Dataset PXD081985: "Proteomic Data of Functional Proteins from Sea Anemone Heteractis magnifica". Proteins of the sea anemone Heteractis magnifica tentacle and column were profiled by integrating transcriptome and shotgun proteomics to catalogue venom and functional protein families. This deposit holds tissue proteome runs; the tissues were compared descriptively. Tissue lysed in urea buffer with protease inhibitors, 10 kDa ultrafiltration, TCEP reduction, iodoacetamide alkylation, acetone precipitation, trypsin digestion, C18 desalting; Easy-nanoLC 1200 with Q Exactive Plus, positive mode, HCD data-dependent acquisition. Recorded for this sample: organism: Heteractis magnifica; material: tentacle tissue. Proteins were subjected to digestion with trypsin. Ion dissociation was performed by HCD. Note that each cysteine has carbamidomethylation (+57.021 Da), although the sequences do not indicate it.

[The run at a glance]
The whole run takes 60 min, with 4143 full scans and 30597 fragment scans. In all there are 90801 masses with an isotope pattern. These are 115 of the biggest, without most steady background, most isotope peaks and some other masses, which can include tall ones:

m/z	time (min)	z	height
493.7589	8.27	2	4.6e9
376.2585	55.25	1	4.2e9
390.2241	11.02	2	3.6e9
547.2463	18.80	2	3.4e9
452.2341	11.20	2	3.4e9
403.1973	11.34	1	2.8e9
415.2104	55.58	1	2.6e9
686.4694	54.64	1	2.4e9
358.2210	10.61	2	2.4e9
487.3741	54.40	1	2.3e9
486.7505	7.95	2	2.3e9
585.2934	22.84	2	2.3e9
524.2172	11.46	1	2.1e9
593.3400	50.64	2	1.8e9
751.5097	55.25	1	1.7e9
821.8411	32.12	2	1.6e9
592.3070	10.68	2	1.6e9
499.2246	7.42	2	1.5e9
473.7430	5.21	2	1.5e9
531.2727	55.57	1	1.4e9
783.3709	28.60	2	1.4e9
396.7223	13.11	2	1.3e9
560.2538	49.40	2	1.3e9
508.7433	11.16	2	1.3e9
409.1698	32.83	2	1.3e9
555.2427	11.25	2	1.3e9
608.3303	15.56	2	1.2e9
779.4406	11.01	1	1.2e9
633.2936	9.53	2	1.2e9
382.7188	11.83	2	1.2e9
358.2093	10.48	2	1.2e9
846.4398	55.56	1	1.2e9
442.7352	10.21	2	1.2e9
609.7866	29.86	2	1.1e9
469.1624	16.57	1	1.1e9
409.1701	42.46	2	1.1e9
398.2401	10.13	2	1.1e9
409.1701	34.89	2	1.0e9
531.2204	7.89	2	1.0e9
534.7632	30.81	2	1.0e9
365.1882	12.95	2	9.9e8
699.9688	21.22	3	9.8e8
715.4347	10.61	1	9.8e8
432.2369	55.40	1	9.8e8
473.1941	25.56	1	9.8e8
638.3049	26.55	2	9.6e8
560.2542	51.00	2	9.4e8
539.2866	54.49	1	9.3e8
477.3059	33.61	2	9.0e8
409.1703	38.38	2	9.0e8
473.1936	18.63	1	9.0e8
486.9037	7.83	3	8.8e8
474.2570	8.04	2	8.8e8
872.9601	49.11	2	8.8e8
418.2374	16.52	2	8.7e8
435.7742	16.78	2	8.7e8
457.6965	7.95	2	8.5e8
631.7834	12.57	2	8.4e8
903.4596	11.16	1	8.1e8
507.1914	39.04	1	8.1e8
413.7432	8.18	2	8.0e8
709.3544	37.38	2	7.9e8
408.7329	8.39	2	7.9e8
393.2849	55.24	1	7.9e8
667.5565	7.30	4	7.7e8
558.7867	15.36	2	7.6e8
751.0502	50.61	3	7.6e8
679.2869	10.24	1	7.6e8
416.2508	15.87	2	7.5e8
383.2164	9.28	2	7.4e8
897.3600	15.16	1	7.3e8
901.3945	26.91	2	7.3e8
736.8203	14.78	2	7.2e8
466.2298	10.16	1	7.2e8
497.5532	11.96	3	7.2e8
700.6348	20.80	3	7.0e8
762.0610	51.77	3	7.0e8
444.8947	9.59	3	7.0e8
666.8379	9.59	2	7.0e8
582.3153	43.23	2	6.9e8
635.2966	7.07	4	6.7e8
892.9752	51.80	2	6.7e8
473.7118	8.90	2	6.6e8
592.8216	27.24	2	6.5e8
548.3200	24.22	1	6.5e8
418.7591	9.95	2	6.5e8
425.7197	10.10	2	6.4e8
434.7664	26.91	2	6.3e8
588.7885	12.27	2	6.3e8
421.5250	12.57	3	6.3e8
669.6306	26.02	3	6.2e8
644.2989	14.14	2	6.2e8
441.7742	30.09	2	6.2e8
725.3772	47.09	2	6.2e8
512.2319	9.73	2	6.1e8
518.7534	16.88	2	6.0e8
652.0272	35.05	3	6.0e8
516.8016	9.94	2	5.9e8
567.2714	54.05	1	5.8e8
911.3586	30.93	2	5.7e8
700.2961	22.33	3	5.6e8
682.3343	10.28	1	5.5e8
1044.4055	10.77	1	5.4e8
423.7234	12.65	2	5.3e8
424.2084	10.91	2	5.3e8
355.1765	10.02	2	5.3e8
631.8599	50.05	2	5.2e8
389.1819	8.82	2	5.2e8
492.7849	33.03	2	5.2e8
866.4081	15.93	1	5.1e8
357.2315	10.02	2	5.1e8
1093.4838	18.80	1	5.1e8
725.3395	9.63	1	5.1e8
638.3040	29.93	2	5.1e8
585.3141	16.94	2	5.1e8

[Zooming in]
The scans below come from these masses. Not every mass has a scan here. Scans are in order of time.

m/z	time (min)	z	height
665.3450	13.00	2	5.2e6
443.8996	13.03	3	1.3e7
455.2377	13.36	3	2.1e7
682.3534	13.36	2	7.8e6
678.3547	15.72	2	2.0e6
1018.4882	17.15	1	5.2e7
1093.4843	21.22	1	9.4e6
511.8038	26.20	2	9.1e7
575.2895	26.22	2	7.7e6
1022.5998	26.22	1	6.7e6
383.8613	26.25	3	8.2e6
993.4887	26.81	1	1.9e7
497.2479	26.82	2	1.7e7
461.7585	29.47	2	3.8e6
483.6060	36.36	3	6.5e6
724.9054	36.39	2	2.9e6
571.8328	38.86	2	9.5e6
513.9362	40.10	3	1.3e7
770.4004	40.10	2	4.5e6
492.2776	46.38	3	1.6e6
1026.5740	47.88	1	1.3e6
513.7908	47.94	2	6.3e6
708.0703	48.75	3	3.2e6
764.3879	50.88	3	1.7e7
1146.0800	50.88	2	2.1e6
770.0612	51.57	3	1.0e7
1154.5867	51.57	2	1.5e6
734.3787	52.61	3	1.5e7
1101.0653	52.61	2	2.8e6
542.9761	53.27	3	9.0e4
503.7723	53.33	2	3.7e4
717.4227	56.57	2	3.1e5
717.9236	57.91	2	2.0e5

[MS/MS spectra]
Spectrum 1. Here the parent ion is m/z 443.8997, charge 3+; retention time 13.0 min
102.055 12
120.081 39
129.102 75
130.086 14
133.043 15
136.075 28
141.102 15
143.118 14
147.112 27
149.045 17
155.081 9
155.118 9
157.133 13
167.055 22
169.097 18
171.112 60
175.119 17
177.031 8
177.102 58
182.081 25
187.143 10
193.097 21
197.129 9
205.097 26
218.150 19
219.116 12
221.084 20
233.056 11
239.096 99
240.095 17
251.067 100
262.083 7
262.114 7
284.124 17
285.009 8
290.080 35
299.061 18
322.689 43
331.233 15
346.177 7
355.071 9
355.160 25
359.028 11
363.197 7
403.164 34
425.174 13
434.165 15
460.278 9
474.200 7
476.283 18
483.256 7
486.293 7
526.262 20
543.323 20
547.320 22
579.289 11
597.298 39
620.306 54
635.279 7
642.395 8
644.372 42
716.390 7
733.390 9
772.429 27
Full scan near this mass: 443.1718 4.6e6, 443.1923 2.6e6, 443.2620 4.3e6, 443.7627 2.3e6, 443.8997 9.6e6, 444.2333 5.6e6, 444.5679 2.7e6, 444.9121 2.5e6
Interpretation: GGKPGEAICELAK
Match probability: 0.99
Peaks accounted for:
Imm-E	102.055
y1-H2O	129.102
y1-NH3	130.086
Imm-C(cam)	133.043
y1	147.112
y2	218.150
y3	331.233
y4	460.278
b6	526.262
b7-H2O	579.289
b7	597.298
y5	620.306
y6	733.390

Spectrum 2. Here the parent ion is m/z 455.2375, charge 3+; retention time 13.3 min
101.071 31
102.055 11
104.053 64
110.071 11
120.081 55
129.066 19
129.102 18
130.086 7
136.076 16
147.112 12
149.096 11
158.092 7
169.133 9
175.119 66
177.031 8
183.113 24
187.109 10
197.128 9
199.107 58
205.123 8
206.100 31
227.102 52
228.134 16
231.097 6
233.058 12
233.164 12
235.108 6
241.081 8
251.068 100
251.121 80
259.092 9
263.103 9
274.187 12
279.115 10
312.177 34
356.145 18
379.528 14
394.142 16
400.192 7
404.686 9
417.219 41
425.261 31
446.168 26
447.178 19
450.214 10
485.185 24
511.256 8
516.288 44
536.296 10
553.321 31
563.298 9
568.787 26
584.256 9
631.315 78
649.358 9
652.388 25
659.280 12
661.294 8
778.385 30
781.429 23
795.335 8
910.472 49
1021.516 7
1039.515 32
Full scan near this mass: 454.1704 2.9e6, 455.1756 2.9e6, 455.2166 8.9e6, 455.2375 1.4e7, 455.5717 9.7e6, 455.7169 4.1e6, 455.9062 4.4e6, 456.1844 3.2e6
Interpretation: GAVPEEEVQIHR
Match probability: 0.99
Peaks accounted for:
a2	101.071
Imm-E	102.055
Imm-H	110.071
b2	129.066
y1-NH3	158.092
y1	175.119
b3	228.134
y2	312.177
internal-PEE	356.145
y9 3+	379.528
y3	425.261
internal-PEEE	485.185
y8-H2O 2+	511.256
y4-NH3	536.296
y4	553.321
y9 2+	568.787
internal-PEEEV	584.256
y5	652.388
y6	781.429
y7	910.472
y8	1039.515

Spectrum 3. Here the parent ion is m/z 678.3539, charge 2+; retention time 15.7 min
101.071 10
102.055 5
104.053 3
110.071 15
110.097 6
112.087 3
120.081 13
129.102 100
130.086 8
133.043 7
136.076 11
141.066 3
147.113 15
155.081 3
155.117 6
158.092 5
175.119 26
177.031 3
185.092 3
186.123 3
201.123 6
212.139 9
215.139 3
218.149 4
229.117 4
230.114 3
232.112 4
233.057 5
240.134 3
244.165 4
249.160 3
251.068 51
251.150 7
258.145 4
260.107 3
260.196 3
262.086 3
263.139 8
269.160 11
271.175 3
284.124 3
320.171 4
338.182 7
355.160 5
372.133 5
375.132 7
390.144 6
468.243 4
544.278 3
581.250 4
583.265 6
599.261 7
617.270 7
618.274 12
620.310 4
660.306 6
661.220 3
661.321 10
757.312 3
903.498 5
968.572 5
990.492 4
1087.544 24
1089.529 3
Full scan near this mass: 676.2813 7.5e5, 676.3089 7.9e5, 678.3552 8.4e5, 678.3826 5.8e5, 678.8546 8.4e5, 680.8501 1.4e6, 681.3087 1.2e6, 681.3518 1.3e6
Against scan 1, the neutral mass is about 26.02 Da heavier. The peaks in common include that scan's y1, y2 and y5.
Interpretation: [Delta:H(2)C(2)]-GGKPGEAICELAK
Match probability: 0.80
Peaks accounted for:
Imm-E	102.055
y1-H2O	129.102
y1-NH3	130.086
Imm-C(cam)	133.043
b2	141.066
y1	147.113
y2-NH3	201.123
y2	218.149
b3-H2O	251.150
b3	269.160
y10 2+	544.278
y5	620.310
y9	990.492
y10	1087.544

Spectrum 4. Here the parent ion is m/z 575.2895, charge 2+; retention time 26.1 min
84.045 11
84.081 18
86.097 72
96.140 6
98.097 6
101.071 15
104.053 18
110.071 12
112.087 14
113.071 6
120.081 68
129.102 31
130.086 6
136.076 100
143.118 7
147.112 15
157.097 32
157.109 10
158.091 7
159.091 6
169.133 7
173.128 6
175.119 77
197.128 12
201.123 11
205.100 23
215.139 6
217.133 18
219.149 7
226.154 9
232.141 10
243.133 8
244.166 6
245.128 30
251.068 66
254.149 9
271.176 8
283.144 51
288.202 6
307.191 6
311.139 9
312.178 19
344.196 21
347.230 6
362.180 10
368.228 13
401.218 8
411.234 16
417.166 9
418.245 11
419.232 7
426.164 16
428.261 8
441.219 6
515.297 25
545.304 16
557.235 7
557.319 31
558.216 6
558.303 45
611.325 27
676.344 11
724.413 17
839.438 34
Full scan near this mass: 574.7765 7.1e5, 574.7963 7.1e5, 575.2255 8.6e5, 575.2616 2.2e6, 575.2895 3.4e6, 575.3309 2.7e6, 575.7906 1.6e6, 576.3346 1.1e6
Interpretation: YFDLGLEHR
Match probability: 0.98
Peaks accounted for:
Imm-E-H2O	84.045
Imm-L/I	86.097
Imm-H	110.071
Imm-R-NH3	112.087
Imm-F	120.081
Imm-Y	136.076
y1-H2O	157.109
y1-NH3	158.091
y1	175.119
internal-LE-CO	215.139
internal-LE	243.133
a2	283.144
b2	311.139
y2	312.178
b3	426.164
y3	441.219
y5	611.325
y6	724.413
y7	839.438

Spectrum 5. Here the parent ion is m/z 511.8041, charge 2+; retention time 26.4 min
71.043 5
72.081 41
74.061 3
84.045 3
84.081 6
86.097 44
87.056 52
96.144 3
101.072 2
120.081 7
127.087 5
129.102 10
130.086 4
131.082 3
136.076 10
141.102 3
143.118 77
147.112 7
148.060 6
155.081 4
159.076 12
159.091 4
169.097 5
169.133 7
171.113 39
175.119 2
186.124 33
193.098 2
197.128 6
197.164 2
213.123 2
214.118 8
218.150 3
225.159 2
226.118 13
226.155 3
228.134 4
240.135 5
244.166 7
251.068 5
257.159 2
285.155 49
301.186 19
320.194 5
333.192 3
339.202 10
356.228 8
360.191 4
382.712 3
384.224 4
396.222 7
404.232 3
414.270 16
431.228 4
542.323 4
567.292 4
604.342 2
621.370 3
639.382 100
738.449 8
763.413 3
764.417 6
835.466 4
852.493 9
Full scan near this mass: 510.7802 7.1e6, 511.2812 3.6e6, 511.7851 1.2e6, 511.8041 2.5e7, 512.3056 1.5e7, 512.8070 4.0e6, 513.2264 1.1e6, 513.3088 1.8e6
Interpretation: GLNVPQLGPK
Match probability: 0.99
Peaks accounted for:
Imm-V	72.081
Imm-Q-NH3	84.045
Imm-K-NH3	84.081
Imm-L/I	86.097
Imm-N	87.056
Imm-Q	101.072
internal-GP-CO	127.087
y1-H2O	129.102
y1-NH3	130.086
a2	143.118
y1	147.112
internal-GP	155.081
internal-VP-CO	169.133
b2	171.113
internal-NV-CO	186.124
internal-VP	197.128
internal-NV	214.118
internal-PQ	226.118
y2-H2O	226.155
internal-LN	228.134
y2	244.166
a3	257.159
b3	285.155
y3	301.186
y6 2+	320.194
internal-PQL	339.202
a4	356.228
b4	384.224
internal-PQLG	396.222
y4	414.270
y5	542.323
y6	639.382
y7	738.449
y8-NH3	835.466
y8	852.493

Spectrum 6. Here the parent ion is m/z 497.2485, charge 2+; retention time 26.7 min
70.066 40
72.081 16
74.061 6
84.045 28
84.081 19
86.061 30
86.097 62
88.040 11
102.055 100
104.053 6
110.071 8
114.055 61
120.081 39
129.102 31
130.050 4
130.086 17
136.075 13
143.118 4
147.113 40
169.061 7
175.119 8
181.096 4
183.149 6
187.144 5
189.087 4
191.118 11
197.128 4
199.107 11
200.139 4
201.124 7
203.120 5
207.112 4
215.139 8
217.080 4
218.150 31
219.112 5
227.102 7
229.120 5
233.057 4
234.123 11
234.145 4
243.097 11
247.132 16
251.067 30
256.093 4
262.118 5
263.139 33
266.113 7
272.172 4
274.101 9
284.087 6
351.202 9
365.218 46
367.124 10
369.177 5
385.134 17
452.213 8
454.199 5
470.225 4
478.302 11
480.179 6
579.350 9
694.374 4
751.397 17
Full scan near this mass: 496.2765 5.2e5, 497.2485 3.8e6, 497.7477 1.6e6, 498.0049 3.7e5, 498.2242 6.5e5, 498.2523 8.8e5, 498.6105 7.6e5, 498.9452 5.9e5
Interpretation: [Acetyl]-AEGDTIFAK
Match probability: 0.99
Peaks accounted for:
Imm-T	74.061
Imm-E-H2O	84.045
Imm-K-NH3	84.081
a1	86.061
Imm-L/I	86.097
Imm-D	88.040
Imm-E	102.055
b1	114.055
Imm-F	120.081
y1-H2O	129.102
y1-NH3	130.086
y1	147.113
y2-H2O	200.139
y2-NH3	201.124
y2	218.150
b2	243.097
internal-GDT-H2O	256.093
internal-GDT	274.101
y3	365.218
y4	478.302
y5	579.350
y6	694.374
y7	751.397

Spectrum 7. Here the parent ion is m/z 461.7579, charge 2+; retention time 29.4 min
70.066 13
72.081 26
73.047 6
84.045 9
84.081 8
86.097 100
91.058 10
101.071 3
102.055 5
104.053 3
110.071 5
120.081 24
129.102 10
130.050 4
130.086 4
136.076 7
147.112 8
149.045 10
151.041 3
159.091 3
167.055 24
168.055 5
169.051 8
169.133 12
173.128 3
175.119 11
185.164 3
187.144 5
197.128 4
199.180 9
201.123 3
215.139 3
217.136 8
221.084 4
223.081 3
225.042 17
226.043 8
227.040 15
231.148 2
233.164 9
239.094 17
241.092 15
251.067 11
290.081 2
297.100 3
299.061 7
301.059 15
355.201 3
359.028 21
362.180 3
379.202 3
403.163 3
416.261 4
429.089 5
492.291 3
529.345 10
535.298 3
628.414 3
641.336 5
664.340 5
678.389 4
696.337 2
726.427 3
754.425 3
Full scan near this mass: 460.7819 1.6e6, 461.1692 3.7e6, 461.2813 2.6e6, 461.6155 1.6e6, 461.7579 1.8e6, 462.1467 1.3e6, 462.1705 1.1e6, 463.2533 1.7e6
Interpretation: IMVSITMK
Match probability: 0.95
Peaks accounted for:
Imm-V	72.081
Imm-K-NH3	84.081
Imm-L/I	86.097
Imm-M	104.053
y1-H2O	129.102
y1-NH3	130.086
y1	147.112
a2	217.136
y3-NH3	362.180
y3	379.202
y4	492.291
y6	678.389

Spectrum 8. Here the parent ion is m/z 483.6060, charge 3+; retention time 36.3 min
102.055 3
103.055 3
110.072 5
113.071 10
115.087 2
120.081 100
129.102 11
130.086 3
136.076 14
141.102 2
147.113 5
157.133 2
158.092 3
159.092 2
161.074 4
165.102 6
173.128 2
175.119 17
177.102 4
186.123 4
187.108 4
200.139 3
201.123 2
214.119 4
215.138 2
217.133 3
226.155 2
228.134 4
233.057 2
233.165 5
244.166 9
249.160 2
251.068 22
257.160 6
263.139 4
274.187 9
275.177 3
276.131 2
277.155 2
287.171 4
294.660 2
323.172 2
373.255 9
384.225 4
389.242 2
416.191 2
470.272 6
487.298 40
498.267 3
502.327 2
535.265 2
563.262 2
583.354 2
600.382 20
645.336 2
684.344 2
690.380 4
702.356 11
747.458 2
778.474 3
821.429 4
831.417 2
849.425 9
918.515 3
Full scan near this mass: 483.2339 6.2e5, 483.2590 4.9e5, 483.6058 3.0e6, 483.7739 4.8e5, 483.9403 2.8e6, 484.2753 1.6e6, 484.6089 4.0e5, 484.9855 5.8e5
Interpretation: KASPFGGGFINVVR
Match probability: 0.99
Peaks accounted for:
Imm-F	120.081
y1-NH3	158.092
y1	175.119
internal-NV-CO	186.123
b2	200.139
internal-NV	214.119
internal-IN	228.134
y2-NH3	257.160
y2	274.187
b3	287.171
b6 2+	294.660
b7 2+	323.172
y3	373.255
b4	384.225
internal-PFGGG	416.191
y4-NH3	470.272
y4	487.298
internal-PFGGGF	563.262
y5-NH3	583.354
y5	600.382
b7	645.336
b8-H2O	684.344
b8	702.356
y6	747.458
a9	821.429
b9-H2O	831.417
b9	849.425
y9	918.515

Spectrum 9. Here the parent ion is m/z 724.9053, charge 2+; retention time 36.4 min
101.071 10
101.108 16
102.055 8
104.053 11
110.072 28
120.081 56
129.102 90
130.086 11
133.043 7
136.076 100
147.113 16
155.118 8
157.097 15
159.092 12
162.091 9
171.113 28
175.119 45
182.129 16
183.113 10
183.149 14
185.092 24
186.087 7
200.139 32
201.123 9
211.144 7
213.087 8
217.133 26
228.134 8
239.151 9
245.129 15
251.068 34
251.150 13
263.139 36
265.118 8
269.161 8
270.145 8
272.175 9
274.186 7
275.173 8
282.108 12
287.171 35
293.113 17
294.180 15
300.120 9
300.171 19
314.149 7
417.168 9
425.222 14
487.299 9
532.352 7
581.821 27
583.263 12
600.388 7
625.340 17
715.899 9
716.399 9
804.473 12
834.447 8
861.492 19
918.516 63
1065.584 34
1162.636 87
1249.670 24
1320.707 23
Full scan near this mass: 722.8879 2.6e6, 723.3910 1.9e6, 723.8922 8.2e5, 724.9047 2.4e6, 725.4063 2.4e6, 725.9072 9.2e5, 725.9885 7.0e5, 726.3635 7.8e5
Same neutral mass as scan 8, in a different charge state and at about the same time. Recurring here: that scan's b2, b3, y1, y2, y4, y5 and y9.
Interpretation: KASPFGGGFINVVR
Match probability: 0.99
Peaks accounted for:
a1	101.108
Imm-F	120.081
internal-SP-CO	157.097
y1	175.119
b2-H2O	182.129
b2-NH3	183.113
internal-SP	185.092
b2	200.139
internal-PF-CO	217.133
internal-IN	228.134
internal-PF	245.129
b3-H2O	269.161
b3-NH3	270.145
y2	274.186
b3	287.171
y4	487.299
y11 2+	581.821
y5	600.388
y12 2+	625.340
precursor-H2O 2+	715.899
precursor-H2O 2+ 13C	716.399
y7	804.473
y8	861.492
y9	918.516
y10	1065.584
y11	1162.636
y12	1249.670
y13	1320.707

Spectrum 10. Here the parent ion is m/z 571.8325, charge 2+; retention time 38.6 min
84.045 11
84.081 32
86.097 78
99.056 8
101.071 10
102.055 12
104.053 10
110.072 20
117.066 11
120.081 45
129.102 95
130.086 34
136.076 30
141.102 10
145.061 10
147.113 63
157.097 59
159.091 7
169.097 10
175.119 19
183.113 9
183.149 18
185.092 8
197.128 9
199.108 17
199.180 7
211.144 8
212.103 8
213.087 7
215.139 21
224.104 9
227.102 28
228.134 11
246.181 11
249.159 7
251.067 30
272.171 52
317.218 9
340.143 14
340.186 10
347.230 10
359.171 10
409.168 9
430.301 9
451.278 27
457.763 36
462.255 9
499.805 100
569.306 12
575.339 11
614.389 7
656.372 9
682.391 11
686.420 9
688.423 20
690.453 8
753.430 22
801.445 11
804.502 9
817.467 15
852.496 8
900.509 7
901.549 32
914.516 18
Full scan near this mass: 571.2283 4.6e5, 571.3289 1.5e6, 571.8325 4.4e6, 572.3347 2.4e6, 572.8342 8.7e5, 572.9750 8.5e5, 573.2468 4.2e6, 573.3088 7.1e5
Interpretation: GSPPNFILAVK
Match probability: 0.99
Peaks accounted for:
Imm-K-NH3	84.081
Imm-L/I	86.097
a2	117.066
Imm-F	120.081
y1-H2O	129.102
y1-NH3	130.086
b2	145.061
y1	147.113
b3-H2O	224.104
y2	246.181
y3	317.218
internal-PNF	359.171
y4	430.301
y8 2+	451.278
y9 2+	499.805
internal-PPNFI	569.306
internal-PNFILA	656.372
internal-PPNFIL	682.391
y6	690.453
y7	804.502
y8	901.549

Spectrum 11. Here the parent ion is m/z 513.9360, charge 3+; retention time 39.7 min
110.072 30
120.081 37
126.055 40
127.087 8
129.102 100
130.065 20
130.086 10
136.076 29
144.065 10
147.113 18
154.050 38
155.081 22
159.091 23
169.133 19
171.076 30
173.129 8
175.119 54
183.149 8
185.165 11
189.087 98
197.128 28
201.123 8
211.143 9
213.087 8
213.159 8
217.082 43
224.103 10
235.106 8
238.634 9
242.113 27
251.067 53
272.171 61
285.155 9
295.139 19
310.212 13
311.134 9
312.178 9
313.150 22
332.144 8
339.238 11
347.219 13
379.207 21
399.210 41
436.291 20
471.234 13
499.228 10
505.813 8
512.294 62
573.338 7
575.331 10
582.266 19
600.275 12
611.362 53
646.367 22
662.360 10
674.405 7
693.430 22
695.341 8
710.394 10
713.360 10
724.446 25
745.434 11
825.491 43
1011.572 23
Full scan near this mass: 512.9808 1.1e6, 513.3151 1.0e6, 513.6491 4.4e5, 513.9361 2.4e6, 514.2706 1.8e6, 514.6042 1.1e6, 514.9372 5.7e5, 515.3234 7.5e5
Interpretation: SEPGSAWTLVLSHR
Match probability: 0.99
Peaks accounted for:
Imm-H	110.072
Imm-W	159.091
y1	175.119
a2	189.087
b2	217.082
internal-PGS-H2O	224.103
internal-PGS	242.113
y2	312.178
internal-PGSA	313.150
y3	399.210
internal-PGSAW	499.228
y4	512.294
internal-PGSAWT	600.275
y5	611.362
y12 2+	662.360
y6	724.446
y7	825.491
y8	1011.572

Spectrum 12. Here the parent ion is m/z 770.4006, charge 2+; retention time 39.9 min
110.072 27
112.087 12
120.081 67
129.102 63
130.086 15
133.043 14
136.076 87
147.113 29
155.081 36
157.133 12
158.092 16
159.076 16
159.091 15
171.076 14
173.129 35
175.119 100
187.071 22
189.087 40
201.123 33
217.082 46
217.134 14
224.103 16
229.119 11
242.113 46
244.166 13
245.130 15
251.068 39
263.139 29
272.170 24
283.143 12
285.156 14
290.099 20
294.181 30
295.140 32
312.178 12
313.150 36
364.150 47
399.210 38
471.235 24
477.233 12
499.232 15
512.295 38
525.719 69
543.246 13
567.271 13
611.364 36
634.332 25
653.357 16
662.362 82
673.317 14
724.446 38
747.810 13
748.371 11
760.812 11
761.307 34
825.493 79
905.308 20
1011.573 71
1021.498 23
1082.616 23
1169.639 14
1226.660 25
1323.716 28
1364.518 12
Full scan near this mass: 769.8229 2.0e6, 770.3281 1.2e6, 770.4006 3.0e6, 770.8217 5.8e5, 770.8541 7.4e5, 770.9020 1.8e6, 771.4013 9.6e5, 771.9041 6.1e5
Same neutral mass as scan 11, at another charge and at about the same time. Recurring here: scan 11's y2, y3, y4, y5, y6, y7, y8 and y12 2+.
Interpretation: SEPGSAWTLVLSHR
Match probability: 0.99
Peaks accounted for:
Imm-H	110.072
Imm-R-NH3	112.087
y1-NH3	158.092
Imm-W	159.091
y1	175.119
a2	189.087
b2	217.082
internal-PGS-H2O	224.103
internal-PGS	242.113
y2	312.178
internal-PGSA	313.150
y3	399.210
internal-PGSAW	499.232
y4	512.295
y5	611.364
y12-H2O 2+	653.357
y12 2+	662.362
y6	724.446
y7	825.493
y8	1011.573
y9	1082.616
y10	1169.639
y11	1226.660
y12	1323.716

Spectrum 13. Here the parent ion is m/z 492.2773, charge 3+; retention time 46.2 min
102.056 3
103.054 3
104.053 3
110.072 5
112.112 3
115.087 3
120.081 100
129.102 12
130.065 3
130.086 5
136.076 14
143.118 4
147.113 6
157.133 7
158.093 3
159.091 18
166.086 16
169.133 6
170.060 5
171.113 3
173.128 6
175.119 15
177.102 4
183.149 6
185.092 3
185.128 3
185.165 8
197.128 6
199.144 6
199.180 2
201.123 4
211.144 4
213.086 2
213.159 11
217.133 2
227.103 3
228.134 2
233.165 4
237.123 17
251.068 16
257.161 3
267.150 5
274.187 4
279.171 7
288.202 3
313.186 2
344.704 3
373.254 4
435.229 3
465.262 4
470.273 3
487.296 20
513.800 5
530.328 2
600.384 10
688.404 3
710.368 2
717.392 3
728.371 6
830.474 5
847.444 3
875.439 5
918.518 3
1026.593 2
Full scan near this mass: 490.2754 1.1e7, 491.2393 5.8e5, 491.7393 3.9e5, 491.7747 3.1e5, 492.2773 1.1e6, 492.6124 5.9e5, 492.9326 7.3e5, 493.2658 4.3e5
Interpretation: [Delta:H(2)C(2)]-KASPFGGGFINVVR
Match probability: 0.35
Peaks accounted for:
Imm-F	120.081
y1-NH3	158.093
y1	175.119
y2-NH3	257.161
y2	274.187
b3	313.186
y3	373.254
y4-NH3	470.273
y4	487.296
y5	600.384
b8-H2O	710.368
b8	728.371
a9	847.444
b9	875.439
y9	918.518

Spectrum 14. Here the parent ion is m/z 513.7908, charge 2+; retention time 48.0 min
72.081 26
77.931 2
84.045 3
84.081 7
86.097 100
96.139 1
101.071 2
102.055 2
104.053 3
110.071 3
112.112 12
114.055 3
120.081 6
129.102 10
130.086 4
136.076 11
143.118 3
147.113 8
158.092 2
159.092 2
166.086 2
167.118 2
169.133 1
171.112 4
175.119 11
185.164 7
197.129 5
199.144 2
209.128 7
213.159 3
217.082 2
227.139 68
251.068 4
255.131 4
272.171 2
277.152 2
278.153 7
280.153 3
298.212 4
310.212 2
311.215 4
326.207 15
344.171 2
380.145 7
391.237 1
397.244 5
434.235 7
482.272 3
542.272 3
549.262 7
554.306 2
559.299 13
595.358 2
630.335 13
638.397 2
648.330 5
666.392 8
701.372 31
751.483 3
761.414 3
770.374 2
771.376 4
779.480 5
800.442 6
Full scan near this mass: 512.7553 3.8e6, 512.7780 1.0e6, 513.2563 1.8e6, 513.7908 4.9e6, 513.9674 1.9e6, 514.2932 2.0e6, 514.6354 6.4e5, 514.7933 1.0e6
Interpretation: [Acetyl]-ALVAAPTWR
Match probability: 0.99
Peaks accounted for:
Imm-V	72.081
Imm-L/I	86.097
b1	114.055
internal-VA-CO	143.118
y1-NH3	158.092
Imm-W	159.092
internal-VA	171.112
y1	175.119
internal-LV-CO	185.164
a2	199.144
b2-H2O	209.128
internal-LV	213.159
b2	227.139
y4 2+	280.153
a3	298.212
b3	326.207
y2-NH3	344.171
b4	397.244
y4-NH3	542.272
y4	559.299
y5	630.335
y6	701.372
y7	800.442

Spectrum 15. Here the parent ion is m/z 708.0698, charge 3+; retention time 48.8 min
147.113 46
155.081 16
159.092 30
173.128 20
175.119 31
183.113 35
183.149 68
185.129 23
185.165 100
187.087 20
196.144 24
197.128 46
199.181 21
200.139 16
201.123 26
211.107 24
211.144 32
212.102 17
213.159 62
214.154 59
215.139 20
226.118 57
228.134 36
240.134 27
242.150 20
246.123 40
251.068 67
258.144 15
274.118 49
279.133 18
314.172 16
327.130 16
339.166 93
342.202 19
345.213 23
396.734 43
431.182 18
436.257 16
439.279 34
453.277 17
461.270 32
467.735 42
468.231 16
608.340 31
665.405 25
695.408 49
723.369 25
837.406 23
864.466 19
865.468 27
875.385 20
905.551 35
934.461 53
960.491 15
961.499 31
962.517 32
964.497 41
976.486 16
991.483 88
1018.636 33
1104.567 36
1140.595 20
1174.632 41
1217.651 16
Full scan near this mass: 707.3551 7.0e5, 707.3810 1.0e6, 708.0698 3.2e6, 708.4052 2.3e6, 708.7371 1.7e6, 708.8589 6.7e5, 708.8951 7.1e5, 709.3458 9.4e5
Interpretation: LVEKPQPILLGPNDFSNIK
Match probability: 0.99
Peaks accounted for:
y1	147.113
a2	185.165
b2	213.159
internal-PND	327.130
b3	342.202
b7 2+	396.734
internal-PQPI	436.257
b8 2+	453.277
y4	461.270
y8 2+	467.735
y5	608.340
b6	695.408
y6	723.369
y7	837.406
b8	905.551
y8	934.461
y9	991.483
b9	1018.636
y10	1104.567
y11	1217.651

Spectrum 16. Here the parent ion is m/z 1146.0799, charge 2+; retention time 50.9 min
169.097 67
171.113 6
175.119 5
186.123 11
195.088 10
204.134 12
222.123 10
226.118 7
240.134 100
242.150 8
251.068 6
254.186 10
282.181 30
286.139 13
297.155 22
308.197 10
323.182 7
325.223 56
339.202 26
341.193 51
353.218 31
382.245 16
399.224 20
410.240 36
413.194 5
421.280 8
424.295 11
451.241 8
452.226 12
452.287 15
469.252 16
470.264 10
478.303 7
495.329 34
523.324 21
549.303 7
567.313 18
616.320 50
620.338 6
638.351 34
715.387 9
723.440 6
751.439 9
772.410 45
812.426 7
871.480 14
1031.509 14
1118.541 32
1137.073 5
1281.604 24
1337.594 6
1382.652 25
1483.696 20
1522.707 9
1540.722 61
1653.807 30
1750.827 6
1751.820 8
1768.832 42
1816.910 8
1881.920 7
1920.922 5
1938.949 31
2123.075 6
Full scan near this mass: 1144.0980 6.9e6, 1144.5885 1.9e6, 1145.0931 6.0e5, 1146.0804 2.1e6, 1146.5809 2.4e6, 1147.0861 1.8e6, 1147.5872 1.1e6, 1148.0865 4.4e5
Interpretation: APAIGIDLGTTYSCVGVFQHGK
Match probability: 0.99
Peaks accounted for:
b2	169.097
internal-IG	171.113
y2-H2O	186.123
internal-HG	195.088
y2	204.134
b3-H2O	222.123
b3	240.134
internal-AIG	242.150
internal-PAI	282.181
internal-GID	286.139
y3-H2O	323.182
a4	325.223
internal-PAIG	339.202
y3	341.193
b4	353.218
a5	382.245
internal-IGID	399.224
b5	410.240
internal-FQH	413.194
y4-H2O	451.241
y4-NH3	452.226
internal-PAIGI	452.287
y4	469.252
a6	495.329
b6	523.324
internal-PAIGID	567.313
y5	616.320
b7-H2O	620.338
b7	638.351
y6	715.387
a8	723.440
b8	751.439
y7	772.410
y8	871.480
y9	1031.509
y10	1118.541
precursor-H2O 2+	1137.073
y11	1281.604
y12	1382.652
y13	1483.696
y14-H2O	1522.707
y14	1540.722
y15	1653.807
y16-H2O	1750.827
y16-NH3	1751.820
y16	1768.832
y17	1881.920
y18-H2O	1920.922
y18	1938.949
y20	2123.075

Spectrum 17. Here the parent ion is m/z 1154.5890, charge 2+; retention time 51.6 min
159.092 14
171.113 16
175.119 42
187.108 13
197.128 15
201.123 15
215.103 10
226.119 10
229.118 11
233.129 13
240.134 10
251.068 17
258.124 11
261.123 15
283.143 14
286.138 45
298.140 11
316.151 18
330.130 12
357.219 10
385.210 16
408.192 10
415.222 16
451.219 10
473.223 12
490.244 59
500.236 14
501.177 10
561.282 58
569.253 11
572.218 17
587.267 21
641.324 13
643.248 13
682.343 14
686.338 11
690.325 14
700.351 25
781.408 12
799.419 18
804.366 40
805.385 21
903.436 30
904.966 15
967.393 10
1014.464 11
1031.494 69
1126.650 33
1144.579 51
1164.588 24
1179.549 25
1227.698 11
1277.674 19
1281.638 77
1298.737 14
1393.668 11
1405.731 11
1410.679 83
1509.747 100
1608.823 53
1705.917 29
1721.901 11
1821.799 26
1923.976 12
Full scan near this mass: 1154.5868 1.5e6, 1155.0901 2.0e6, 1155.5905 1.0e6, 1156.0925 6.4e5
Interpretation: GLDVDSLVVEHIQVNEAPSMR
Match probability: 0.99
Peaks accounted for:
b2	171.113
y1	175.119
internal-DV-CO	187.108
internal-SL	201.123
internal-DV	215.103
internal-LD	229.118
b3	286.138
internal-EAP	298.140
internal-DSL	316.151
internal-DVD	330.130
b4	385.210
internal-VDSL	415.222
y4-NH3	473.223
y4	490.244
b5	500.236
y5	561.282
b6-H2O	569.253
b6	587.267
y11 2+	641.324
b7-H2O	682.343
y6	690.325
b7	700.351
b8-H2O	781.408
b8	799.419
y7	804.366
y8	903.436
y16 2+	904.966
y9-NH3	1014.464
y9	1031.494
y10	1144.579
b11	1164.588
b12	1277.674
y11	1281.638
b13	1405.731
y12	1410.679
y13	1509.747
y14	1608.823
y15	1721.901

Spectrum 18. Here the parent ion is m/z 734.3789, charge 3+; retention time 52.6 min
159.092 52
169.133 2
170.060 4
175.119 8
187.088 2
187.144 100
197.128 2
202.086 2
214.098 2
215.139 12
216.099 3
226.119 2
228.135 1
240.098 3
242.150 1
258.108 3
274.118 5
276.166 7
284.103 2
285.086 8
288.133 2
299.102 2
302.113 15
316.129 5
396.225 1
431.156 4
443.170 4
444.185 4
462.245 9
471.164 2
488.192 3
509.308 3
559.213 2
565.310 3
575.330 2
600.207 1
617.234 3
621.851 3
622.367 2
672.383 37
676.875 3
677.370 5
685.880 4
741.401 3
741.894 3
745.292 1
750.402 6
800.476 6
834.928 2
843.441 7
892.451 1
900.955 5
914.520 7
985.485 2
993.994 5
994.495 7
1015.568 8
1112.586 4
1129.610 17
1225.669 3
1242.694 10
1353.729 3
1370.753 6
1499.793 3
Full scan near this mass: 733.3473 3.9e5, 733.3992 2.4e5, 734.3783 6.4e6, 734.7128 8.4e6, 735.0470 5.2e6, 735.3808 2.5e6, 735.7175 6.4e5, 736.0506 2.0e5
Interpretation: TIWDWEQLNTNKPIWTR
Match probability: 0.99
Peaks accounted for:
Imm-W	159.092
y1	175.119
a2	187.144
b2-H2O	197.128
b2	215.139
internal-NT	216.099
internal-LN	228.135
internal-EQ-H2O	240.098
internal-QL	242.150
internal-EQ	258.108
internal-WD-CO	274.118
y2	276.166
internal-WT	288.133
internal-WD	302.113
internal-WE	316.129
internal-DWE	431.156
internal-WEQ	444.185
y3	462.245
internal-WDW	488.192
internal-DWEQ	559.213
y9 2+	565.310
y4	575.330
internal-WDWE	617.234
y10 2+	621.851
y5	672.383
y11-H2O 2+	676.875
y11-NH3 2+	677.370
y11 2+	685.880
y12-H2O 2+	741.401
y12-NH3 2+	741.894
y12 2+	750.402
y6	800.476
y13-NH3 2+	834.928
y13 2+	843.441
y14 2+	900.955
y7	914.520
y15-NH3 2+	985.485
y15 2+	993.994
y15 2+ 13C	994.495
y8	1015.568
y9-NH3	1112.586
y9	1129.610
y10-NH3	1225.669
y10	1242.694
y11-NH3	1353.729
y11	1370.753
y12	1499.793

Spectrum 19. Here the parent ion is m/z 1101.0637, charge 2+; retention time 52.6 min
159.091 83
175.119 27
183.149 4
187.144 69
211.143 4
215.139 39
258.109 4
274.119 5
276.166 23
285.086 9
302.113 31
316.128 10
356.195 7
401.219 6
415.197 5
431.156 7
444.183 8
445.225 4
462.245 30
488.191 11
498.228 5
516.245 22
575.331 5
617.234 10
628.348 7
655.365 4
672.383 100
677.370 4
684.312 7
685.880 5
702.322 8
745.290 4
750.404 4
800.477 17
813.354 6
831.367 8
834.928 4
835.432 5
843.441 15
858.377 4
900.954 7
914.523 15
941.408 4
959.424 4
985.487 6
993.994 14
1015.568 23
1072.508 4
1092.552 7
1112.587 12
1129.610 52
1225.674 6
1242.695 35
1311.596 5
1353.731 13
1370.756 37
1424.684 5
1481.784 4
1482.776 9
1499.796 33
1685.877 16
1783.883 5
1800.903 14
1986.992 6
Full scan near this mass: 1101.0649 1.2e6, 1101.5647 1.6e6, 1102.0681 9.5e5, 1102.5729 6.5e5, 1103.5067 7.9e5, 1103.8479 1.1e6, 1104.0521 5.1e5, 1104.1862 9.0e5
The same neutral mass as scan 18, in a different charge state and at about the same time. The peaks in common include scan 18's y10, y11, y11 2+, y12, y12 2+, y13 2+, y14 2+ and y15 2+.
Interpretation: TIWDWEQLNTNKPIWTR
Match probability: 0.99
Peaks accounted for:
Imm-W	159.091
y1	175.119
internal-PI-CO	183.149
a2	187.144
internal-PI	211.143
b2	215.139
internal-EQ	258.109
internal-WD-CO	274.119
y2	276.166
internal-WD	302.113
internal-WE	316.128
internal-QLN	356.195
b3	401.219
internal-IWD	415.197
internal-DWE	431.156
y3	462.245
internal-WDW	488.191
b4	516.245
y4	575.331
internal-WDWE	617.234
y5	672.383
y11-NH3 2+	677.370
b5-H2O	684.312
y11 2+	685.880
b5	702.322
y12 2+	750.404
y6	800.477
b6-H2O	813.354
b6	831.367
y13-NH3 2+	834.928
y13-NH3 2+ 13C	835.432
y13 2+	843.441
y14 2+	900.954
y7	914.523
b7-H2O	941.408
b7	959.424
y15-NH3 2+	985.487
y15 2+	993.994
y8	1015.568
b8	1072.508
precursor-NH3 2+	1092.552
y9-NH3	1112.587
y9	1129.610
y10-NH3	1225.674
y10	1242.695
y11-NH3	1353.731
y11	1370.756
y12-H2O	1481.784
y12-NH3	1482.776
y12	1499.796
y13	1685.877
y14-NH3	1783.883
y14	1800.903
y15	1986.992

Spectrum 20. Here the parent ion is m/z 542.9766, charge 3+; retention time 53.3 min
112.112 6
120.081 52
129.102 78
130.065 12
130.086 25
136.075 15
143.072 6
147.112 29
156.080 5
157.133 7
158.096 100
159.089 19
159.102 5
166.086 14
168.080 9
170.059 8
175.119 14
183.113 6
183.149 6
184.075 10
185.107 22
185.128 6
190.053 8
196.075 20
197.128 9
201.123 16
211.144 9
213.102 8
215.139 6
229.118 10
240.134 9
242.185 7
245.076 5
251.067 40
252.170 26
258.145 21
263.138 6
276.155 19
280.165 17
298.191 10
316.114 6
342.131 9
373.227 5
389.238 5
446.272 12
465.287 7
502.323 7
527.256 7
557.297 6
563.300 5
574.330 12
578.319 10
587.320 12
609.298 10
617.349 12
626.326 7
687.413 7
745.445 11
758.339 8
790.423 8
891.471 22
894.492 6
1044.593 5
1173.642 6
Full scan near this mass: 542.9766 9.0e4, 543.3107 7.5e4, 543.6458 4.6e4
Interpretation: [Delta:H(2)C(2)]-WLKEDALKDLIEK
Match probability: 0.85
Peaks accounted for:
y1-H2O	129.102
y1-NH3	130.086
y1	147.112
Imm-W	159.089
a1	185.107
b1	213.102
y2-H2O	258.145
y2	276.155
a2	298.191
internal-EDA	316.114
y6 2+	373.227
y3	389.238
y8 2+	465.287
y4	502.323
b9 2+	563.300
y10-H2O 2+	578.319
y10 2+	587.320
y5	617.349
y6	745.445
y9	1044.593
y10	1173.642

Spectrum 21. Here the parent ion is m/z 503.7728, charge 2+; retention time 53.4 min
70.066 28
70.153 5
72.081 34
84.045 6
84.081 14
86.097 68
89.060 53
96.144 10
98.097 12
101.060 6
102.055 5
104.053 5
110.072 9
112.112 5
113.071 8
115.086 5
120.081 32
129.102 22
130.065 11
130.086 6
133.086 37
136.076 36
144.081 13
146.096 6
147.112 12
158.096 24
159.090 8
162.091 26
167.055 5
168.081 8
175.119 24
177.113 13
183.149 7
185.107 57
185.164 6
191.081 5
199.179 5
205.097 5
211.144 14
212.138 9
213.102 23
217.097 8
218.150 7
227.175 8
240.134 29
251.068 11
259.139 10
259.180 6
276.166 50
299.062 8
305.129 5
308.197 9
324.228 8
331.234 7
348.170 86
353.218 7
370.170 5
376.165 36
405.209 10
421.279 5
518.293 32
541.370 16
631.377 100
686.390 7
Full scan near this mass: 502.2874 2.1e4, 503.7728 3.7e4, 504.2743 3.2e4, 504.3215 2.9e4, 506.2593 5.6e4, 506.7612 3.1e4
Interpretation: MPFLLETR
Match probability: 0.98
Peaks accounted for:
Imm-P	70.066
Imm-E-H2O	84.045
Imm-L/I	86.097
Imm-E	102.055
Imm-M	104.053
Imm-F	120.081
y1	175.119
internal-LL-CO	199.179
internal-LL	227.175
y2-NH3	259.139
y2	276.166
a3	348.170
b3	376.165
y3	405.209
y4	518.293
y5	631.377

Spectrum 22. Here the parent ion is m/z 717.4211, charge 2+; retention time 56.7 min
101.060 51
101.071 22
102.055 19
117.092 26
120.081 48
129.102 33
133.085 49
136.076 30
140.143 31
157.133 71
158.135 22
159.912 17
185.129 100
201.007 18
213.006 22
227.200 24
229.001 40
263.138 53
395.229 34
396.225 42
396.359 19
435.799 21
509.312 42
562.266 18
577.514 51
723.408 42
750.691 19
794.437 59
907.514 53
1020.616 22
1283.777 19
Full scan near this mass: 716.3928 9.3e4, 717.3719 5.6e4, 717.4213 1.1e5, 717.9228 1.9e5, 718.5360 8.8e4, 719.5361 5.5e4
Interpretation: ALAGTIIAGASLTFK
Match probability: 0.90
Peaks accounted for:
Imm-F	120.081
y1-H2O	129.102
a2	157.133
a2 13C	158.135
b2	185.129
y3	395.229
b5-H2O	396.225
b6-H2O	509.312
y7	723.408
y8	794.437
y9	907.514
y10	1020.616

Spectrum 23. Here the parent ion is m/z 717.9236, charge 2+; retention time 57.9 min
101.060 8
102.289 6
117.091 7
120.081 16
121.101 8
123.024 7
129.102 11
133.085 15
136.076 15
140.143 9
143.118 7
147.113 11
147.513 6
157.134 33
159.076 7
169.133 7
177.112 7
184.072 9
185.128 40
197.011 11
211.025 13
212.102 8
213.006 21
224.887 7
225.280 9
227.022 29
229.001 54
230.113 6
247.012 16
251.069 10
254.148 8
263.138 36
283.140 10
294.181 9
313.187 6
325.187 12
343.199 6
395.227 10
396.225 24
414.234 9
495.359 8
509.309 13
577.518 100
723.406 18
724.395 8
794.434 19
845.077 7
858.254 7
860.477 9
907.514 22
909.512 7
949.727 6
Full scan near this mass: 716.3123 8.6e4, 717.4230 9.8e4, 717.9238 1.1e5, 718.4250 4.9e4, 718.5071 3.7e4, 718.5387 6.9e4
Interpretation: ALAGTIIAGASLTFK as its M+1 isotope
Match probability: 0.99
Peaks accounted for:
Imm-F	120.081
y1-H2O	129.102
y1	147.113
a2	157.134
b2	185.128
internal-AGT-H2O	212.102
internal-AGT	230.113
y2	294.181
b4	313.187
internal-LAGT	343.199
y3	395.227
b5-H2O	396.225
b5	414.234
b6-H2O	509.309
y7	723.406
y8	794.434
y9	907.514

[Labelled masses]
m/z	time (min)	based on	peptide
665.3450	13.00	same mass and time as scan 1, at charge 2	GGKPGEAICELAK
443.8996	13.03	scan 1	GGKPGEAICELAK
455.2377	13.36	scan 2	GAVPEEEVQIHR
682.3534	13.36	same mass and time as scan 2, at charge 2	GAVPEEEVQIHR
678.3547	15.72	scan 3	[Delta:H(2)C(2)]-GGKPGEAICELAK (uncertain)
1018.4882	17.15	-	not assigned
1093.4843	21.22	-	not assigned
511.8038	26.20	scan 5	GLNVPQLGPK
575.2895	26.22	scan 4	YFDLGLEHR
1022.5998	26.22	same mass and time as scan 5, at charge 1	GLNVPQLGPK
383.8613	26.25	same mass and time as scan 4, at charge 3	YFDLGLEHR
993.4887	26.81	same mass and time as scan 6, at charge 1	[Acetyl]-AEGDTIFAK
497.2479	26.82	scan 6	[Acetyl]-AEGDTIFAK
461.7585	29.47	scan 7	IMVSITMK
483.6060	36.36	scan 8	KASPFGGGFINVVR
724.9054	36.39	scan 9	KASPFGGGFINVVR
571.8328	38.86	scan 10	GSPPNFILAVK
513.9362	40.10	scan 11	SEPGSAWTLVLSHR
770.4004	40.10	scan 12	SEPGSAWTLVLSHR
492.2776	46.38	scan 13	[Delta:H(2)C(2)]-KASPFGGGFINVVR (only a guess)
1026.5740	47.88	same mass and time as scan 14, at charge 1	[Acetyl]-ALVAAPTWR
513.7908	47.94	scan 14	[Acetyl]-ALVAAPTWR
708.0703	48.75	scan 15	LVEKPQPILLGPNDFSNIK
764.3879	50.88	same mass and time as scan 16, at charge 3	APAIGIDLGTTYSCVGVFQHGK
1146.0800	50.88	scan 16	APAIGIDLGTTYSCVGVFQHGK
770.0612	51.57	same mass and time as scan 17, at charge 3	GLDVDSLVVEHIQVNEAPSMR
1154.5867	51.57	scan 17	GLDVDSLVVEHIQVNEAPSMR
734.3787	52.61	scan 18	TIWDWEQLNTNKPIWTR
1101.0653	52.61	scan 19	TIWDWEQLNTNKPIWTR
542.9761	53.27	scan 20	[Delta:H(2)C(2)]-WLKEDALKDLIEK
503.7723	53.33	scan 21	MPFLLETR
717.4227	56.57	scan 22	ALAGTIIAGASLTFK
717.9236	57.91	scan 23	ALAGTIIAGASLTFK as its M+1 isotope